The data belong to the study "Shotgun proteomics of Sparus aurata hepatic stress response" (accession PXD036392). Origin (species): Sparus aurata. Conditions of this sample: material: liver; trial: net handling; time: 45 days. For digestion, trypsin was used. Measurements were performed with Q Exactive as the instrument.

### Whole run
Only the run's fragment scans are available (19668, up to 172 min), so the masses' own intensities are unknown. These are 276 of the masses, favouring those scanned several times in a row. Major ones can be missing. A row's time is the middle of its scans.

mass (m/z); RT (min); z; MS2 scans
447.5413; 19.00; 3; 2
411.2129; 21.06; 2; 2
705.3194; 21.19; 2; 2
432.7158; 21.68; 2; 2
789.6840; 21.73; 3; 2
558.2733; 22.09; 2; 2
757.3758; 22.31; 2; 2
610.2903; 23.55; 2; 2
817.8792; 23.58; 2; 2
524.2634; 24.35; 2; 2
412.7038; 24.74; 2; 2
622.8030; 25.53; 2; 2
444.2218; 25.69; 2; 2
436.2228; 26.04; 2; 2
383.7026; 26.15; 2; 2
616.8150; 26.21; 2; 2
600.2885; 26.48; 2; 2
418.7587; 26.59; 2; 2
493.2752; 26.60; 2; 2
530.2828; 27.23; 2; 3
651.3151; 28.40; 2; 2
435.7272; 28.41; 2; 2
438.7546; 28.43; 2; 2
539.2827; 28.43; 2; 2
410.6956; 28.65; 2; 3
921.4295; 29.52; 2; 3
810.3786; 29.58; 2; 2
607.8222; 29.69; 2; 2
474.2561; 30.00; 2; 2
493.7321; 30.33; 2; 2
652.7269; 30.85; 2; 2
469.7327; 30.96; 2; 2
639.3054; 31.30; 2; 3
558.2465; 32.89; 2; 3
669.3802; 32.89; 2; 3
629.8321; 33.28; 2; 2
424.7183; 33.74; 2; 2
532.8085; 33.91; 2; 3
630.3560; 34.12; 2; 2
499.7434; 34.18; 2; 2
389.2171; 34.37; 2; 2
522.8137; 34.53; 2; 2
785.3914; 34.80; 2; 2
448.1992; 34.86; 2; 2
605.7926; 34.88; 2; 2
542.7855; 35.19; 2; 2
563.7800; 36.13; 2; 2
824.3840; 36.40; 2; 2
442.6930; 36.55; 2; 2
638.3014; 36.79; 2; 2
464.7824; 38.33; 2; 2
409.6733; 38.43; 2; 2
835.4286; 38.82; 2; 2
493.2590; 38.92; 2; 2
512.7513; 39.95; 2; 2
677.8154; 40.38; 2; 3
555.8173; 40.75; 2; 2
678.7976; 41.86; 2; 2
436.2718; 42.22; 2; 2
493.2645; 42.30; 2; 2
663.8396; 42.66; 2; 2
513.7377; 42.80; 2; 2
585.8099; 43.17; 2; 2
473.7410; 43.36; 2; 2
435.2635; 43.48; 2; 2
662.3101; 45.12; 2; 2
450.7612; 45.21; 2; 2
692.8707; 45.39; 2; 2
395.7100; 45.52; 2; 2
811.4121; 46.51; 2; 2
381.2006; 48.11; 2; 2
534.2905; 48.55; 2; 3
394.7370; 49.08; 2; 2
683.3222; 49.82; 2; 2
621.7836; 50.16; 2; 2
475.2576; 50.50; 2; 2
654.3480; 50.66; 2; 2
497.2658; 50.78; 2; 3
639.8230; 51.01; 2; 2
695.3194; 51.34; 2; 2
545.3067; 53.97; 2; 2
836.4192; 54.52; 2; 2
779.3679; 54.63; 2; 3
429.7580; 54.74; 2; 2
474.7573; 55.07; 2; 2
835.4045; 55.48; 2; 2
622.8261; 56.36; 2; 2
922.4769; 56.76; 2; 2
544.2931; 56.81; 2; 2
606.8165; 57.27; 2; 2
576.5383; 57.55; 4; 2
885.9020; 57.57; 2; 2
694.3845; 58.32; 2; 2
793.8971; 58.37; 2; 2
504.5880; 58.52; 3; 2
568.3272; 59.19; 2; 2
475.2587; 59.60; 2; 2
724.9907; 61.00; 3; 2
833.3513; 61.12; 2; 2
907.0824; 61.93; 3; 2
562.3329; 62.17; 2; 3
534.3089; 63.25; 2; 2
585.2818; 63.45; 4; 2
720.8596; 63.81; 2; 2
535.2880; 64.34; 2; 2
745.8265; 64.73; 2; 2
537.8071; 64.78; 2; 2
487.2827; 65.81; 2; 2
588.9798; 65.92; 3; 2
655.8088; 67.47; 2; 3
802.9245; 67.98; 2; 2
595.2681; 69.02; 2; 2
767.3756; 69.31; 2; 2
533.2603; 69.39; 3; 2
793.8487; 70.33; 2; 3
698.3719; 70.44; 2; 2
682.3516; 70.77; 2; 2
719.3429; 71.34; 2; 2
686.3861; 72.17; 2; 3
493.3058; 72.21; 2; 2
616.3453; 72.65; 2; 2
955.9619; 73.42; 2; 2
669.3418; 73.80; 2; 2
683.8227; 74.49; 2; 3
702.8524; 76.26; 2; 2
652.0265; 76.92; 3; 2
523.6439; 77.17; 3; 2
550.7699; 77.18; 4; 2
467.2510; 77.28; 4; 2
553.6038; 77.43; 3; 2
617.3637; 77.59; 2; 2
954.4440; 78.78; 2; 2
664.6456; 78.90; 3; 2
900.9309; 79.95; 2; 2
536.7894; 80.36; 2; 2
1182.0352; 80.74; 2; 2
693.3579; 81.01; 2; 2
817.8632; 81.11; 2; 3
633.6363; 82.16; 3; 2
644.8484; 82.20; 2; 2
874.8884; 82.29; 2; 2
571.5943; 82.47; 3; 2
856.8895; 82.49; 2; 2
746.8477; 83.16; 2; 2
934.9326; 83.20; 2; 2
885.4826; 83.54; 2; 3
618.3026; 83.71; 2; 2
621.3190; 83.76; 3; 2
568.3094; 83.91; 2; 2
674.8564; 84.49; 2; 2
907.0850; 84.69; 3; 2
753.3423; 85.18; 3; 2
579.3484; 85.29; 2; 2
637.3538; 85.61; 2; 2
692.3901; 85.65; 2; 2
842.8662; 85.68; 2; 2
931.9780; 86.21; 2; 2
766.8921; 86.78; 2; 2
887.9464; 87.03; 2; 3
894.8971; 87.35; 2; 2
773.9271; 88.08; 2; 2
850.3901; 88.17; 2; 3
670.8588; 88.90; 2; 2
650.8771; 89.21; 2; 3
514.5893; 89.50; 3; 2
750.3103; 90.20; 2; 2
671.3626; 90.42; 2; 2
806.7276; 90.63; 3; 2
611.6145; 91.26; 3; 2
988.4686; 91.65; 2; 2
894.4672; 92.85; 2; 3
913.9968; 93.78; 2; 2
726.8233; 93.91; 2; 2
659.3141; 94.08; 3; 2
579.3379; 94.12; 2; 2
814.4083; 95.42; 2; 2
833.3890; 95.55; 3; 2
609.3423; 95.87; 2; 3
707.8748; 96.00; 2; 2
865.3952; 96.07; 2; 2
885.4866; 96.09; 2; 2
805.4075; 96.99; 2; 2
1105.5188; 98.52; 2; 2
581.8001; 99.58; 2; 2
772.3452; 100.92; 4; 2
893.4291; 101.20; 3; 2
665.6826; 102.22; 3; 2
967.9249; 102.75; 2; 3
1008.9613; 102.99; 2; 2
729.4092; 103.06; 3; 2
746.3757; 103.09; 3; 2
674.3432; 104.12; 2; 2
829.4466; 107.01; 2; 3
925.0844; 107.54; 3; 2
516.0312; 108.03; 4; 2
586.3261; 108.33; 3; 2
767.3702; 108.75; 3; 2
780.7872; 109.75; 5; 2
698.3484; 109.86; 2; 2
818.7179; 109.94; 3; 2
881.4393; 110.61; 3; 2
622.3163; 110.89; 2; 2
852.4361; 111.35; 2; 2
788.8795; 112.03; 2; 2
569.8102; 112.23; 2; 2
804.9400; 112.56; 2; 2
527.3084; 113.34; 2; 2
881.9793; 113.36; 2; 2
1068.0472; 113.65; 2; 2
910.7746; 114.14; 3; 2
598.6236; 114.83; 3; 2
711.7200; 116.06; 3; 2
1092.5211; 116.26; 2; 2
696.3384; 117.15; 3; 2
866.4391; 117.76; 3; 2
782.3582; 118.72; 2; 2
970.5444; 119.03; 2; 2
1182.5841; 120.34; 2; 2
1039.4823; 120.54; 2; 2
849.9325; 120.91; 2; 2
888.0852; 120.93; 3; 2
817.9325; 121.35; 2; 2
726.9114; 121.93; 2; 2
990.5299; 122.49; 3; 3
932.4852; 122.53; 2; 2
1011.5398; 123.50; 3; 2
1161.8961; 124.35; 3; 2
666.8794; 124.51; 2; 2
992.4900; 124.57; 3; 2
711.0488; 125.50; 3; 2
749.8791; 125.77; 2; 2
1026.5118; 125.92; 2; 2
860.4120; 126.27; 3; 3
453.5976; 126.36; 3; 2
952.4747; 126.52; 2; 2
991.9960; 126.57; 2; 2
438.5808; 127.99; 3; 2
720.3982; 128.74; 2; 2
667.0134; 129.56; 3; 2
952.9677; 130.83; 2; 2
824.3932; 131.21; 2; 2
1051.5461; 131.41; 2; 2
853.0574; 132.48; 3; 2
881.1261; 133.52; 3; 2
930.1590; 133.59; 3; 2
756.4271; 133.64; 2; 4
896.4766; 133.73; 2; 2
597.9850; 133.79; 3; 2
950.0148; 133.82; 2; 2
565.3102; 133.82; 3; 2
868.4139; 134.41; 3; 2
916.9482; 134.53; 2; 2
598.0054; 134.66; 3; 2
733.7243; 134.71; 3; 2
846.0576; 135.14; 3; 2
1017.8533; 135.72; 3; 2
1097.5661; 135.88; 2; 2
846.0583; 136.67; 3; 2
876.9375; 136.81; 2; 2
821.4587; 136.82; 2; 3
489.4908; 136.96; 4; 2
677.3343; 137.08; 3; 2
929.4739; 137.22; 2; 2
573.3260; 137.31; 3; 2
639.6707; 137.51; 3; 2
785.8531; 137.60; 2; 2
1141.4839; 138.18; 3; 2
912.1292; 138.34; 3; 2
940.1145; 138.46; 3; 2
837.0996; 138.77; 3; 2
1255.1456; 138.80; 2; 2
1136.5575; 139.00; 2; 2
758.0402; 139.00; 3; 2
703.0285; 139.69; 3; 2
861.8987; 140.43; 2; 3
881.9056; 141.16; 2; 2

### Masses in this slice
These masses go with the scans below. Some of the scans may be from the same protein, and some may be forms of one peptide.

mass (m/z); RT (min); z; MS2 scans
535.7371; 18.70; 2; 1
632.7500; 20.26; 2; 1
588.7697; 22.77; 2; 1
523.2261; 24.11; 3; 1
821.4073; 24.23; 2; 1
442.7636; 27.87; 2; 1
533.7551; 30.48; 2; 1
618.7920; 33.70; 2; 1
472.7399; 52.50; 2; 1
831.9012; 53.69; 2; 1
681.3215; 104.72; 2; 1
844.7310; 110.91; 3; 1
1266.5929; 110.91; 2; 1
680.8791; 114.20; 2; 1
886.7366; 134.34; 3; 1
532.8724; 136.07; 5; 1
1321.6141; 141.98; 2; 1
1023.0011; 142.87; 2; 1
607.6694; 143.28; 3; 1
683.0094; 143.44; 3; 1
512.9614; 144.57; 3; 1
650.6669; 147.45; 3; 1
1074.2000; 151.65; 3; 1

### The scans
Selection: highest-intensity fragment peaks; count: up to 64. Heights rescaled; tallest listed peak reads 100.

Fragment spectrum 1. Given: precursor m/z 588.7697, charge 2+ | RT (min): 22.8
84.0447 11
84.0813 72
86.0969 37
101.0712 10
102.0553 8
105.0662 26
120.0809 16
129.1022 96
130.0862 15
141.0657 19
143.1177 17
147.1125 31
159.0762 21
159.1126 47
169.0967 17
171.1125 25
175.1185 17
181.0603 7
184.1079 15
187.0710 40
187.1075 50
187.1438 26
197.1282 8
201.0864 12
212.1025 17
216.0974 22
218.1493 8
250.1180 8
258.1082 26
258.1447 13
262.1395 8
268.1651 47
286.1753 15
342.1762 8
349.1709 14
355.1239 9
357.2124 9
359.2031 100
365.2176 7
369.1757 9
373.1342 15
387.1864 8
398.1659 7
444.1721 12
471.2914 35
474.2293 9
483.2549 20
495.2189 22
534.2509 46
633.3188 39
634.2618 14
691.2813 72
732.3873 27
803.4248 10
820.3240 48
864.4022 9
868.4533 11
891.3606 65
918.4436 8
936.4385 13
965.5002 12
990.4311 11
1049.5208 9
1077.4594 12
Peptide: VSVAEGC[+57.0215]DPSR (almost certain, 99%)
Protein: Filamin B (FLNB, A0A671XU40)
Annotation:
359.2031 y3
691.2813 y6
891.3606 y8
187.1075 b2
820.3240 y7
159.1126 a2
268.1651 b3-H2O
258.1082 int AEG
169.0967 b2-H2O
175.1185 y1
286.1753 b3
634.2618 y5
258.1447 int SVA
1077.4594 y10
84.0447 imm E-H2O
990.4311 y9
357.2124 b4
474.2293 y4
342.1762 y3-NH3
102.0553 imm E
387.1864 int SVAE

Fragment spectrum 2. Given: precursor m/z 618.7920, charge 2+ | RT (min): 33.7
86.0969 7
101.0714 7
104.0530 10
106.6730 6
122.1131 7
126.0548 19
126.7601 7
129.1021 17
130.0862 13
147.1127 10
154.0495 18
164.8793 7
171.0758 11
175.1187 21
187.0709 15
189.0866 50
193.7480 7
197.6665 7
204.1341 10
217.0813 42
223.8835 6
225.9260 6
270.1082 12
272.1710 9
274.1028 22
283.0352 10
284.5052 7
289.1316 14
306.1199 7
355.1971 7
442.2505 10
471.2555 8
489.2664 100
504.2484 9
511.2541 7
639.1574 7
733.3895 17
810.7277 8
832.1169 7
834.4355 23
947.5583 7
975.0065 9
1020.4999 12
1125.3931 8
Peptide: SEGETIMPSTGK (almost certain, 99%)
Protein: Coatomer subunit delta (ARCN1, A0A671UKN7)
Annotation:
489.2664 y5
189.0866 a2
217.0813 b2
834.4355 y8
274.1028 b3
129.1021 y1-H2O
733.3895 y7
187.0709 int EG
130.0862 y1-NH3
1020.4999 y10
104.0530 imm M
147.1127 y1
204.1341 y2
471.2555 y5-H2O
86.0969 imm L/I

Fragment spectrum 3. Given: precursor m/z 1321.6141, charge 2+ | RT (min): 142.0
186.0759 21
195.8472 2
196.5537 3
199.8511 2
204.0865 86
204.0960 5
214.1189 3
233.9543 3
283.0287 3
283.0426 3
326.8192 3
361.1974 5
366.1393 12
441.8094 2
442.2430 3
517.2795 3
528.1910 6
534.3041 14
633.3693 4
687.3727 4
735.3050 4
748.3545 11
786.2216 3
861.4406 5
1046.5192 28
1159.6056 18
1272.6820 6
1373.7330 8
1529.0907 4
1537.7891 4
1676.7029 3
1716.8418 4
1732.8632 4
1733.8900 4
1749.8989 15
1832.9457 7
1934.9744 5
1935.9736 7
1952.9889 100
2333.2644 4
Peptide: VN[+892.3172]YTLLGQIC[+57.0215]NLWR (highly likely, 90%)
Protein: Alpha-galactosidase (NAGA, A0A671WXG3)
Annotation:
1952.9889 Y1
204.0865 HexNAc oxonium
1046.5192 y8
186.0759 HexNAc-H2O oxonium
1159.6056 y9
1749.8989 Y0
366.1393 HexHexNAc oxonium
748.3545 y5
1373.7330 y11
528.1910 Hex2HexNAc oxonium
1272.6820 y10
361.1974 y2
861.4406 y6
687.3727 y11++
214.1189 b2

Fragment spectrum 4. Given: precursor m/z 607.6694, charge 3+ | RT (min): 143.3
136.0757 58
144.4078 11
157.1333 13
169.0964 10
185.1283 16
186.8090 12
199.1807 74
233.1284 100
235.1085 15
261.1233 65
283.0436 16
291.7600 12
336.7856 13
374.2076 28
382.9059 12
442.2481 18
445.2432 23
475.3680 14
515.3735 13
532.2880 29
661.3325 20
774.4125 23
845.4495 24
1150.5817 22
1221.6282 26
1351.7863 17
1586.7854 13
Peptide: LIPYLAAAYALEHFTK (highly likely, 90%)
Protein: Acyl-coenzyme A oxidase (ACOX3, A0A671WKM5)
Annotation:
199.1807 a2
136.0757 imm Y
532.2880 y4
374.2076 int IPY
1221.6282 y11
845.4495 y7
774.4125 y6
445.2432 int PYLA
1150.5817 y10
661.3325 y5

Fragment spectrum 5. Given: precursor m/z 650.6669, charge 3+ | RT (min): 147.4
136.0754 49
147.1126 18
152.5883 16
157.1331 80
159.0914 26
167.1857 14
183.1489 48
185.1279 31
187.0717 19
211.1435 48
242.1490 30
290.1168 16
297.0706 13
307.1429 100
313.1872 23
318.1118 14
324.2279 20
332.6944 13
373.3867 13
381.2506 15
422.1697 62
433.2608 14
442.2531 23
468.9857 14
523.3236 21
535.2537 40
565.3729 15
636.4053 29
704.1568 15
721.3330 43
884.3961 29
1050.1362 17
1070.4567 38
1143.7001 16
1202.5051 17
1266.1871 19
Peptide: AIGALPLLMGEYWIDC[+57.0215]K (almost certain, 99%)
Protein: Cathepsin D-like (napsa, A0A671WI31)
Annotation:
307.1429 y2
157.1331 a2
422.1697 y3
136.0754 imm Y
211.1435 int LP
183.1489 int LP-CO
721.3330 y5
535.2537 y4
1070.4567 y8
185.1279 b2
242.1490 b3
884.3961 y6
636.4053 b7
159.0914 imm W
313.1872 b4
523.3236 b6
324.2279 int LPL
187.0717 int GE
147.1126 y1
290.1168 y2-NH3
318.1118 int MGE

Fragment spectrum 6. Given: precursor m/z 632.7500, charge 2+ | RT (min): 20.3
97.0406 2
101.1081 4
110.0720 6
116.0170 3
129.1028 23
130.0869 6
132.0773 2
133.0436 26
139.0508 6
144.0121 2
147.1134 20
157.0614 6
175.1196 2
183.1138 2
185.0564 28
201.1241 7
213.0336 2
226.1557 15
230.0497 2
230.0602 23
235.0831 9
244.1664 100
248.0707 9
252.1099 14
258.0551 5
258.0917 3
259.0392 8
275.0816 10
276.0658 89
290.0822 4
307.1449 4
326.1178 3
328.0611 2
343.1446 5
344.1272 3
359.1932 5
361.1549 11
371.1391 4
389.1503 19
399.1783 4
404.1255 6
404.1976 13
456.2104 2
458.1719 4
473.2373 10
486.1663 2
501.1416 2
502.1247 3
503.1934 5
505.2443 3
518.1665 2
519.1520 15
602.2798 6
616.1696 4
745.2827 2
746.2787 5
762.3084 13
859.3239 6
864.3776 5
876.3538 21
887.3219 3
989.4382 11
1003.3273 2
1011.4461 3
Peptide: C[+57.0215]DINC[+57.0215]ENDPK (almost certain, 99%)
Protein: Alpha-galactosidase (NAGA, A0A671WXG3)
Annotation:
244.1664 y2
276.0658 b2
133.0436 a1
129.1028 y1-H2O
876.3538 y7
147.1134 y1
389.1503 b3
226.1557 y2-H2O
519.1520 int C[+57.0215]END
762.3084 y6
989.4382 y8
361.1549 a3
473.2373 y4
275.0816 int NC[+57.0215]
248.0707 a2
404.1255 int NC[+57.0215]E
130.0869 y1-NH3
602.2798 y5
859.3239 y7-NH3
503.1934 b4
258.0551 b2-H2O
359.1932 y3
290.0822 int C[+57.0215]E
371.1391 b3-H2O
101.1081 imm K
518.1665 int NC[+57.0215]EN
486.1663 b4-NH3
456.2104 y4-NH3
1003.3273 b8-H2O
745.2827 y6-NH3

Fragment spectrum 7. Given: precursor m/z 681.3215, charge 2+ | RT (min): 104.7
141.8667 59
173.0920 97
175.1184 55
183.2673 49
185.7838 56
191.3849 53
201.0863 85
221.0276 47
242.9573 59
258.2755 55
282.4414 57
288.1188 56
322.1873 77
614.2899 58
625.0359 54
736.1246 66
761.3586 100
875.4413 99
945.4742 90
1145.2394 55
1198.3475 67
Peptide: AESEALFYEFR (almost certain, 99%)
Protein: Cytochrome P450 family 8 subfamily B member 1, tandem duplicate 3 (CYP8B1, A0A671Y8T3)
Annotation:
761.3586 y5
173.0920 a2
945.4742 y7
201.0863 b2
322.1873 y2
614.2899 y4
288.1188 b3
175.1184 y1

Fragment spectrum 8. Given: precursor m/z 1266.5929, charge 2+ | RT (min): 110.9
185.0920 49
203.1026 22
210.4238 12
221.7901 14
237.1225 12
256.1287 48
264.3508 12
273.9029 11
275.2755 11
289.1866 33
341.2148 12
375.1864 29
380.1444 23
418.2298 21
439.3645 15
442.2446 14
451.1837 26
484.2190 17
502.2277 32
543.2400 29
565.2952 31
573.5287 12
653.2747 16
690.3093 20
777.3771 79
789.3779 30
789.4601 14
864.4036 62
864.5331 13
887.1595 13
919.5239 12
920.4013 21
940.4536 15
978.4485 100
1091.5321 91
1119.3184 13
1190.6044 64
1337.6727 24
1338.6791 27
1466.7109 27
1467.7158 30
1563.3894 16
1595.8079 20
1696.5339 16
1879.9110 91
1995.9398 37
Peptide: TTATYDPSTQEFVINSPDFEAAK (almost certain, 99%)
Protein: Acyl-coenzyme A oxidase (ACOX3, A0A671WKM5)
Annotation:
978.4485 y9
1091.5321 y10
1879.9110 y17
777.3771 y7
1190.6044 y11
864.4036 y8
185.0920 b2-H2O
256.1287 b3-H2O
289.1866 y3
565.2952 y5
1467.7158 y13 iso1
789.3779 y14-NH3++
375.1864 b4
543.2400 int PSTQE
1338.6791 y12 iso1
1466.7109 y13
451.1837 int ATYD
1337.6727 y12
380.1444 int TYD
203.1026 b2
920.4013 b9-H2O
418.2298 y4
690.3093 int PSTQEF
653.2747 b6
940.4536 y17++

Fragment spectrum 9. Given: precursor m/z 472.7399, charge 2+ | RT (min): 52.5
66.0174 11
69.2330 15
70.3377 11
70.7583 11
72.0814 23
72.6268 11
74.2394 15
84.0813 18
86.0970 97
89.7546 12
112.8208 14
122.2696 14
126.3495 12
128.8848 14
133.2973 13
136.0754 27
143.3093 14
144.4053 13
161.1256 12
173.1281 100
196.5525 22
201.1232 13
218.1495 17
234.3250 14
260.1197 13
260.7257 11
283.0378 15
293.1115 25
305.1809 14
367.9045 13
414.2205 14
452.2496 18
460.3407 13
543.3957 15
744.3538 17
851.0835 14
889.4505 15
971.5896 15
Peptide: SIYEFSAK (almost certain, 99%)
Protein: Glutathione peroxidase (K9US36)
Annotation:
173.1281 a2
86.0970 imm L/I
136.0754 imm Y
293.1115 int YE
452.2496 y4
84.0813 imm K-NH3
744.3538 y6
218.1495 y2
305.1809 y3
201.1232 b2

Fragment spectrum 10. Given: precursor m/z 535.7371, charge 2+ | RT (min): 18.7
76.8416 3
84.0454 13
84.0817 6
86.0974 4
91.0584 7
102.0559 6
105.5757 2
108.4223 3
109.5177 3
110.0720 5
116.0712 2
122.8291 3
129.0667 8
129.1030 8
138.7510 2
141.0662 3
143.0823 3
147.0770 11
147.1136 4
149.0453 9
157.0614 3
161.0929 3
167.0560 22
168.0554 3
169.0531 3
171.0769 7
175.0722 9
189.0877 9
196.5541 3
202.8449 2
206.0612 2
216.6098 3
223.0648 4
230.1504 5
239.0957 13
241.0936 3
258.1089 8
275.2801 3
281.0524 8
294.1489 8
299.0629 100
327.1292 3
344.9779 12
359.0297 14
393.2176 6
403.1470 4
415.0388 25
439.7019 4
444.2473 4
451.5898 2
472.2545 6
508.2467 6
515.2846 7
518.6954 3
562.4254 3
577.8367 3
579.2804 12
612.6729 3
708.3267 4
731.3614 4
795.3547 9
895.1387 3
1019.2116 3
Peptide: SSTSEADVM[+15.9949]K (almost certain, 99%)
Protein: Endoplasmic reticulum transmembrane protein (A0A671XUG3)
Annotation:
84.0454 imm E-H2O
579.2804 y5
147.0770 a2
795.3547 y7
175.0722 b2
129.1030 y1-H2O
258.1089 b3-H2O
294.1489 y2
515.2846 y5-CH4SO
84.0817 imm K-NH3
102.0559 imm E
508.2467 y4
393.2176 y3
230.1504 y2-CH4SO
444.2473 y4-CH4SO
708.3267 y6
439.7019 y8-H2O++
731.3614 y7-CH4SO
147.1136 y1
157.0614 b2-H2O

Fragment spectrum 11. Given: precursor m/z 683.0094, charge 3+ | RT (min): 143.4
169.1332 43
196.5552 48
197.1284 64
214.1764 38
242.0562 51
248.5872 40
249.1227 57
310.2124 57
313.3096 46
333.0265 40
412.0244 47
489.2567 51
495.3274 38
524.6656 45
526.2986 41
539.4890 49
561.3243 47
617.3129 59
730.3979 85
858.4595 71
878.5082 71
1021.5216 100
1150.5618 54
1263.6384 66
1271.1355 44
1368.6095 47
Peptide: DTEEIPVLEYQLQQWR (highly likely, 90%)
Protein: Acyl-coenzyme A oxidase (ACOX3, A0A671WKM5)
Annotation:
1021.5216 y7
730.3979 y5
858.4595 y6
1263.6384 y9
617.3129 y4
310.2124 int IPV
1150.5618 y8
489.2567 y3

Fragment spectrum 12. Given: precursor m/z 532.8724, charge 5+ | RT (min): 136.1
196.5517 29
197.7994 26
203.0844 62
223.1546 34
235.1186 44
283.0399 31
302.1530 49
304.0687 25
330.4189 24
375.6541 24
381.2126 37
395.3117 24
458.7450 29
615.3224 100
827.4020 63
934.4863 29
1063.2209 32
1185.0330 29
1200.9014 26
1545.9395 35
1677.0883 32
Peptide: MAVFPYIAVHIDPEIHPDPHSFK (about even, 60%) or something unlisted (about even, 40%)
Protein: Cytochrome P450 family 8 subfamily B member 1, tandem duplicate 3 (CYP8B1, A0A671Y8T3), if the peptide is right
Annotation:
615.3224 y5
827.4020 y7
203.0844 b2
302.1530 b3
381.2126 y3

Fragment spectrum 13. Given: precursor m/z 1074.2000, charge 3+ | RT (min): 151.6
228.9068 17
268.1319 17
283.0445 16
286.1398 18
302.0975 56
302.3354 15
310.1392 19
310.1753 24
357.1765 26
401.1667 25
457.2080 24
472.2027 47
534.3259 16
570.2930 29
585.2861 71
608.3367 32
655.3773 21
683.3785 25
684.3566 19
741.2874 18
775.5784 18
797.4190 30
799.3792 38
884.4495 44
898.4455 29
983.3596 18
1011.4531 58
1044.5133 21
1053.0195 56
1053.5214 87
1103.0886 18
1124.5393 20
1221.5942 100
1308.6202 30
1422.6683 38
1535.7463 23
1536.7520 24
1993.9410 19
Peptide: DDAVALVDVFAPPDFILNSPIGC[+57.0215]ADGQLYK (almost certain, 99%)
Protein: Acyl-coenzyme A oxidase (ACOX3, A0A671WKM5)
Annotation:
1221.5942 y11
1053.5214 y19++ iso1
585.2861 b6
1011.4531 y9
1053.0195 y19++
302.0975 b3
472.2027 b5
799.3792 b8
1422.6683 y13
608.3367 y5
1308.6202 y12
570.2930 int PPDFI
898.4455 b9
357.1765 int DAVA
683.3785 int PPDFIL
401.1667 b4
1536.7520 y14 iso1
310.1753 y2
457.2080 int PPDF
1535.7463 y14
1044.5133 y19-NH3++
1124.5393 y10
684.3566 b7
310.1392 int PPD
286.1398 int DAV

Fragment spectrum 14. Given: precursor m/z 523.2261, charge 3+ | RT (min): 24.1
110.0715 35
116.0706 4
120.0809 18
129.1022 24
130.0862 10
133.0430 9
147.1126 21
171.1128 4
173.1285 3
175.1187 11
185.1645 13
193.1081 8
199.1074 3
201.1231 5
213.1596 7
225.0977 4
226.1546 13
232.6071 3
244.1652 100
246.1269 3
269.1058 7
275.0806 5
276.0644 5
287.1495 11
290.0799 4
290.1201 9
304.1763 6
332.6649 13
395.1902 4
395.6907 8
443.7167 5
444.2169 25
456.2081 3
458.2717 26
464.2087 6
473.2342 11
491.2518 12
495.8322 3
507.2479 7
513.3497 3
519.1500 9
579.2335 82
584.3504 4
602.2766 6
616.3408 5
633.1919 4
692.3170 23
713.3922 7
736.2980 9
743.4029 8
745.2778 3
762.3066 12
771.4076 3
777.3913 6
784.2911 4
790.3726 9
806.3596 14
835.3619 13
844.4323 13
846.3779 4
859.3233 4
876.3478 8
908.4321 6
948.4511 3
Relative to scan 6, the neutral mass is about 303.17 Da heavier. Recurring here: that scan's y1, y2, y4, y5, y6 and y7. Moved by the same mass: scan 6's b2 to 579.2335 (b4 here), b3 to 692.3170 (b5 here), b4 to 806.3596 (b6 here).
Peptide: FRC[+57.0215]DINC[+57.0215]ENDPK (almost certain, 99%)
Protein: Alpha-galactosidase (NAGA, A0A671WXG3)
Annotation:
244.1652 y2
579.2335 b4
129.1022 y1-H2O
692.3170 b5
147.1126 y1
120.0809 imm F
806.3596 b6
226.1546 y2-H2O
762.3066 y6
473.2342 y4
287.1495 b2-NH3
130.0862 y1-NH3
519.1500 int C[+57.0215]END
133.0430 imm C(cam)
290.1201 b4++
876.3478 y7
602.2766 y5
464.2087 b3
304.1763 b2
276.0644 int C[+57.0215]D
275.0806 int NC[+57.0215]
859.3233 y7-NH3
290.0799 int C[+57.0215]E
456.2081 y4-NH3
745.2778 y6-NH3
232.6071 b3++

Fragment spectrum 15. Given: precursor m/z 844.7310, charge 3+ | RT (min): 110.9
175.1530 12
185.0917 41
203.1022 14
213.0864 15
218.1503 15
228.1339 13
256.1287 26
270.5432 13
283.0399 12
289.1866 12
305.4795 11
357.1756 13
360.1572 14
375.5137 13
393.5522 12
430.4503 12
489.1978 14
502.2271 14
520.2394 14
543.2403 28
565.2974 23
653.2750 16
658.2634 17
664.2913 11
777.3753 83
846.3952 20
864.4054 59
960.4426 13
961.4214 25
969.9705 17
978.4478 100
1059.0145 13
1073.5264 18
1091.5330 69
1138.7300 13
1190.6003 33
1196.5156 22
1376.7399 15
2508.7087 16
Same neutral mass as scan 8, at another charge and at about the same time. The peaks in common include scan 8's b6, y3, y5, y7, y8, y9, y10 and y11.
Peptide: TTATYDPSTQEFVINSPDFEAAK (highly likely, 90%)
Protein: Acyl-coenzyme A oxidase (ACOX3, A0A671WKM5)
Annotation:
978.4478 y9
777.3753 y7
1091.5330 y10
864.4054 y8
185.0917 b2-H2O
1190.6003 y11
543.2403 int PSTQE
256.1287 b3-H2O
961.4214 y9-NH3
565.2974 y5
846.3952 y8-H2O
1073.5264 y10-H2O
653.2750 b6
213.0864 int DP
218.1503 y2
520.2394 b5-H2O
360.1572 int PDF
489.1978 int PDFE
203.1022 b2
228.1339 int IN
960.4426 y9-H2O
357.1756 b4-H2O
289.1866 y3

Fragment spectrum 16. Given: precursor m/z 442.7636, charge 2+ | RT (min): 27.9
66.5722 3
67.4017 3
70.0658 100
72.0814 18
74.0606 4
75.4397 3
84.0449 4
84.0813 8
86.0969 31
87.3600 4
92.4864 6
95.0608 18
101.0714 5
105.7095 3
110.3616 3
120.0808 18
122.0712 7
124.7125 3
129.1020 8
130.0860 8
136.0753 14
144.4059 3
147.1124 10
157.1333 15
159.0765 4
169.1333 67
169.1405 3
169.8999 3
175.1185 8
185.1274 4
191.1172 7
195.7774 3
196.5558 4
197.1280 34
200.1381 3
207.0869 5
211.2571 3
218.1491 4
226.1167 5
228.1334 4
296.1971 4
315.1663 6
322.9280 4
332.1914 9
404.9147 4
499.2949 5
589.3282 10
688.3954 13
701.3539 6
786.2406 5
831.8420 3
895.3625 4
Peptide: PVVGSLNAK (almost certain, 98%)
Protein: Acyl-coenzyme A oxidase (ACOX3, A0A671WKM5)
Annotation:
70.0658 imm P
169.1333 a2
197.1280 b2
86.0969 imm L/I
72.0814 imm V
688.3954 y7
589.3282 y6
147.1124 y1
332.1914 y3
130.0860 y1-NH3
129.1020 y1-H2O
84.0813 imm K-NH3
315.1663 y3-NH3
228.1334 int LN
218.1491 y2
296.1971 b3
200.1381 y2-H2O

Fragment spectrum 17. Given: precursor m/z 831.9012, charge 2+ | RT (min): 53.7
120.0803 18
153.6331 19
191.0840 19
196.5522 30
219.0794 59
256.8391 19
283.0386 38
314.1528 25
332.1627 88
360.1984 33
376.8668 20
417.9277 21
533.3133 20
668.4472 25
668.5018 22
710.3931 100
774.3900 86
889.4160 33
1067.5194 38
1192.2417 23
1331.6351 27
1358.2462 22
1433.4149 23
Peptide: M[+15.9949]AISINQDPM[+15.9949]GIQGR (highly likely, 90%)
Protein: Alpha-galactosidase (NAGA, A0A671WXG3)
Annotation:
710.3931 y7-CH4SO
332.1627 b3
219.0794 b2
1067.5194 y10-CH4SO
360.1984 y3
1331.6351 y12
314.1528 b3-H2O
191.0840 a2

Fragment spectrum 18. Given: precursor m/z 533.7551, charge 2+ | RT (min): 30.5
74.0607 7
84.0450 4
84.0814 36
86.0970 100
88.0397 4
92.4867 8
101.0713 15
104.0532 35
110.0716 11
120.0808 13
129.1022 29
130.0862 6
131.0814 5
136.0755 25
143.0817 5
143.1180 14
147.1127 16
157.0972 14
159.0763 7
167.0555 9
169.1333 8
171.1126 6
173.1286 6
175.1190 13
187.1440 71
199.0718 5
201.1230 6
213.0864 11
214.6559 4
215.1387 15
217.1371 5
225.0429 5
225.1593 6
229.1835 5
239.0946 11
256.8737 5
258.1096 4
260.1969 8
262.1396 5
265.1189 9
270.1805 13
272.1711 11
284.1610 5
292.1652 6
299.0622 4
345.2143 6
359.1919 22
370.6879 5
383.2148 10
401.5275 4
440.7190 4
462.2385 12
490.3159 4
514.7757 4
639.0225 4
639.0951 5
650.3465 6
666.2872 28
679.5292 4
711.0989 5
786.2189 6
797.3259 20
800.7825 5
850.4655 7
Peptide: VGLMGC[+57.0215]NSTK (highly likely, 90%)
Protein: Alanine--glyoxylate aminotransferase (AGXT, A0A671VS72)
Annotation:
86.0970 imm L/I
84.0814 imm K-NH3
104.0532 imm M
129.1022 a2
666.2872 y6
797.3259 y7
147.1127 y1
157.0972 b2
270.1805 b3
383.2148 b4-H2O
74.0607 imm T
130.0862 y1-NH3

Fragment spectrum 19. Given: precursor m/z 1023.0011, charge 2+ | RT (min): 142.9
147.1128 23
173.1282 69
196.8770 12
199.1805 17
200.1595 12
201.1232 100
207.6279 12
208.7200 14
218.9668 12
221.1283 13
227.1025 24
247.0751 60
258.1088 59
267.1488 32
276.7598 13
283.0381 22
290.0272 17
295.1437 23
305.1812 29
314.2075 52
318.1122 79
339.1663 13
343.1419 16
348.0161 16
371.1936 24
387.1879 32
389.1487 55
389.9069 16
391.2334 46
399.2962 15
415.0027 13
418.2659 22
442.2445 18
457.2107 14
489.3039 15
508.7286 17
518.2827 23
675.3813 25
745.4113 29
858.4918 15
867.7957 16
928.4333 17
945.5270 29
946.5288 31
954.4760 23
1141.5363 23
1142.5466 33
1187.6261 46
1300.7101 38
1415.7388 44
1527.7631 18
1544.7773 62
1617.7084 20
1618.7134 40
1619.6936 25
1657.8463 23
Peptide: TVILSDC[+57.0215]LGMYDWALSAK isolated at M+2 (highly likely, 90%)
Protein: Acyl-coenzyme A oxidase (ACOX3, A0A671WKM5)
Annotation:
201.1232 b2
173.1282 a2
389.1487 int DC[+57.0215]L
314.2075 b3
1142.5466 y10 iso1
305.1812 y3
675.3813 y6
1141.5363 y10
147.1128 y1
418.2659 y4
489.3039 y5

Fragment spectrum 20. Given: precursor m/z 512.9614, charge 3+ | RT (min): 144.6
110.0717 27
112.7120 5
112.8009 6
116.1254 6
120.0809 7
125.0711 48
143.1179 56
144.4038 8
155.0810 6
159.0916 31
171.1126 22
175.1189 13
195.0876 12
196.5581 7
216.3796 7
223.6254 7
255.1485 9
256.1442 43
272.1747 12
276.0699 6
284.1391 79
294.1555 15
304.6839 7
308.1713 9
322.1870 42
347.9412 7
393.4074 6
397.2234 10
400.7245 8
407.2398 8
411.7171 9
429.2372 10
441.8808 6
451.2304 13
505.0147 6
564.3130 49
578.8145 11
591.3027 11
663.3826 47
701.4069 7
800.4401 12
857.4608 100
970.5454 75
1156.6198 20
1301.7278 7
Peptide: GLIPWLGHVLEFR (almost certain, 99%)
Protein: Cytochrome P450 family 8 subfamily B member 1, tandem duplicate 3 (CYP8B1, A0A671Y8T3)
Annotation:
857.4608 y7
284.1391 int PW
970.5454 y8
143.1179 a2
564.3130 y4
663.3826 y5
256.1442 int PW-CO
322.1870 y2
159.0916 imm W
110.0717 imm H
171.1126 b2
1156.6198 y9
294.1555 int GHV
175.1189 y1
451.2304 y3
195.0876 int GH
800.4401 y6
591.3027 int PWLGH
578.8145 y9++
397.2234 int IPW
429.2372 y7++
308.1713 int LGH
400.7245 y6++
407.2398 int LGHV
120.0809 imm F

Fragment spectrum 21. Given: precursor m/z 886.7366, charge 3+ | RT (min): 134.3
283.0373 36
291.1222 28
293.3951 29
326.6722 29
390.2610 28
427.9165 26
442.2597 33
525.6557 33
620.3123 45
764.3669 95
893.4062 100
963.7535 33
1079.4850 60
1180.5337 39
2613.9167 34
Peptide: MELGNLYSPEAC[+57.0215]LTWEGSPYQGR (about even, 60%) or something unlisted (about even, 40%)
Protein: NTF2-related export protein (LOC115578888, A0A671U1T9), if the peptide is right
Annotation:
893.4062 y8
764.3669 y7
1079.4850 y9
620.3123 y5
1180.5337 y10

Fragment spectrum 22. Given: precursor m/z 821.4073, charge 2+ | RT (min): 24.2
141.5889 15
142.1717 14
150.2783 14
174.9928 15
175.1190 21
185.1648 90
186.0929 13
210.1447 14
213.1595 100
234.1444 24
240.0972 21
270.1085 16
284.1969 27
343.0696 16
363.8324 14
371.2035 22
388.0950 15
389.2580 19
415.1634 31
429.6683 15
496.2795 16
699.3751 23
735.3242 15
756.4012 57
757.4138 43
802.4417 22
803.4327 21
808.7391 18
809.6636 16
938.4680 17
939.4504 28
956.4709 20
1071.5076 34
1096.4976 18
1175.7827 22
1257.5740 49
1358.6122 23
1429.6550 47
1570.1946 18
Peptide: VIATDADQENTLHSK (almost certain, 99%)
Protein: Desmoglein 2 (LOC115573164, A0A671Y448)
Annotation:
213.1595 b2
185.1648 a2
1257.5740 y11
1429.6550 y13
1071.5076 y9
939.4504 y8-NH3
284.1969 b3
234.1444 y2
699.3751 y6
1358.6122 y12
371.2035 y3
956.4709 y8
938.4680 y8-H2O

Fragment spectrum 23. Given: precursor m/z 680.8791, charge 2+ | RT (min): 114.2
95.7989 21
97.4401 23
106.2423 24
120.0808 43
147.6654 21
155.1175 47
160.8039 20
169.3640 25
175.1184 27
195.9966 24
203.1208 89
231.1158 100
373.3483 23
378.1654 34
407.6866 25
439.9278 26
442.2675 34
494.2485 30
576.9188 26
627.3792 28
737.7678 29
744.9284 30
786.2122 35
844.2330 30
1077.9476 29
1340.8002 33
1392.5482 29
Peptide: unknown

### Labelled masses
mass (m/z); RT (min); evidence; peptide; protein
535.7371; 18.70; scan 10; SSTSEADVM[+15.9949]K; Endoplasmic reticulum transmembrane protein (A0A671XUG3)
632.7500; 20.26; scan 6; C[+57.0215]DINC[+57.0215]ENDPK; NAGA
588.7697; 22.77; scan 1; VSVAEGC[+57.0215]DPSR; FLNB
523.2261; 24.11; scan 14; FRC[+57.0215]DINC[+57.0215]ENDPK; NAGA
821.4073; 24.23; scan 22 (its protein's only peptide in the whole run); VIATDADQENTLHSK; Desmoglein 2 (A0A671Y448) (rests on one peptide)
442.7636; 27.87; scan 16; PVVGSLNAK; ACOX3
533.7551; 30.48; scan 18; VGLMGC[+57.0215]NSTK; AGXT
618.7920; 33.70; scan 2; SEGETIMPSTGK; ARCN1
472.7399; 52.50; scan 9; SIYEFSAK; Glutathione peroxidase (K9US36)
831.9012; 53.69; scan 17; M[+15.9949]AISINQDPM[+15.9949]GIQGR; NAGA
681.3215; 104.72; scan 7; AESEALFYEFR; CYP8B1
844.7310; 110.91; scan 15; TTATYDPSTQEFVINSPDFEAAK; ACOX3
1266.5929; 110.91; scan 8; TTATYDPSTQEFVINSPDFEAAK; ACOX3
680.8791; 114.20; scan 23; unassigned; -
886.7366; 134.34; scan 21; MELGNLYSPEAC[+57.0215]LTWEGSPYQGR (uncertain); NTF2-related export protein (A0A671U1T9), if the peptide is right
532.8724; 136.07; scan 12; MAVFPYIAVHIDPEIHPDPHSFK (uncertain); CYP8B1, if the peptide is right
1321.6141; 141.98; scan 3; VN[+892.3172]YTLLGQIC[+57.0215]NLWR; NAGA
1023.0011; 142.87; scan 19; TVILSDC[+57.0215]LGMYDWALSAK isolated at M+2; ACOX3
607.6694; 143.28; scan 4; LIPYLAAAYALEHFTK; ACOX3
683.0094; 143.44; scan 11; DTEEIPVLEYQLQQWR; ACOX3
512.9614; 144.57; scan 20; GLIPWLGHVLEFR; CYP8B1
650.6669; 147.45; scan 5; AIGALPLLMGEYWIDC[+57.0215]K; napsa
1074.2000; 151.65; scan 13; DDAVALVDVFAPPDFILNSPIGC[+57.0215]ADGQLYK; ACOX3

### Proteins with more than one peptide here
- Scans 3, 6, 14 and 17: 4 peptides of Alpha-galactosidase (NAGA, A0A671WXG3). These scans cover residues 37-48, 202-215 and 303-317 of its 435 residues.
- Scans 4, 8, 11, 13, 15, 16 and 19: 6 peptides of Acyl-coenzyme A oxidase (ACOX3, A0A671WKM5). These scans cover residues 109-126, 179-201, 347-378, 642-671 and 698-706 of its 707 residues.
- Scans 7 and 20: 2 peptides of Cytochrome P450 family 8 subfamily B member 1, tandem duplicate 3 (CYP8B1, A0A671Y8T3). These scans cover residues 38-50 and 204-214 of its 509 residues. Scan 12 may belong here too.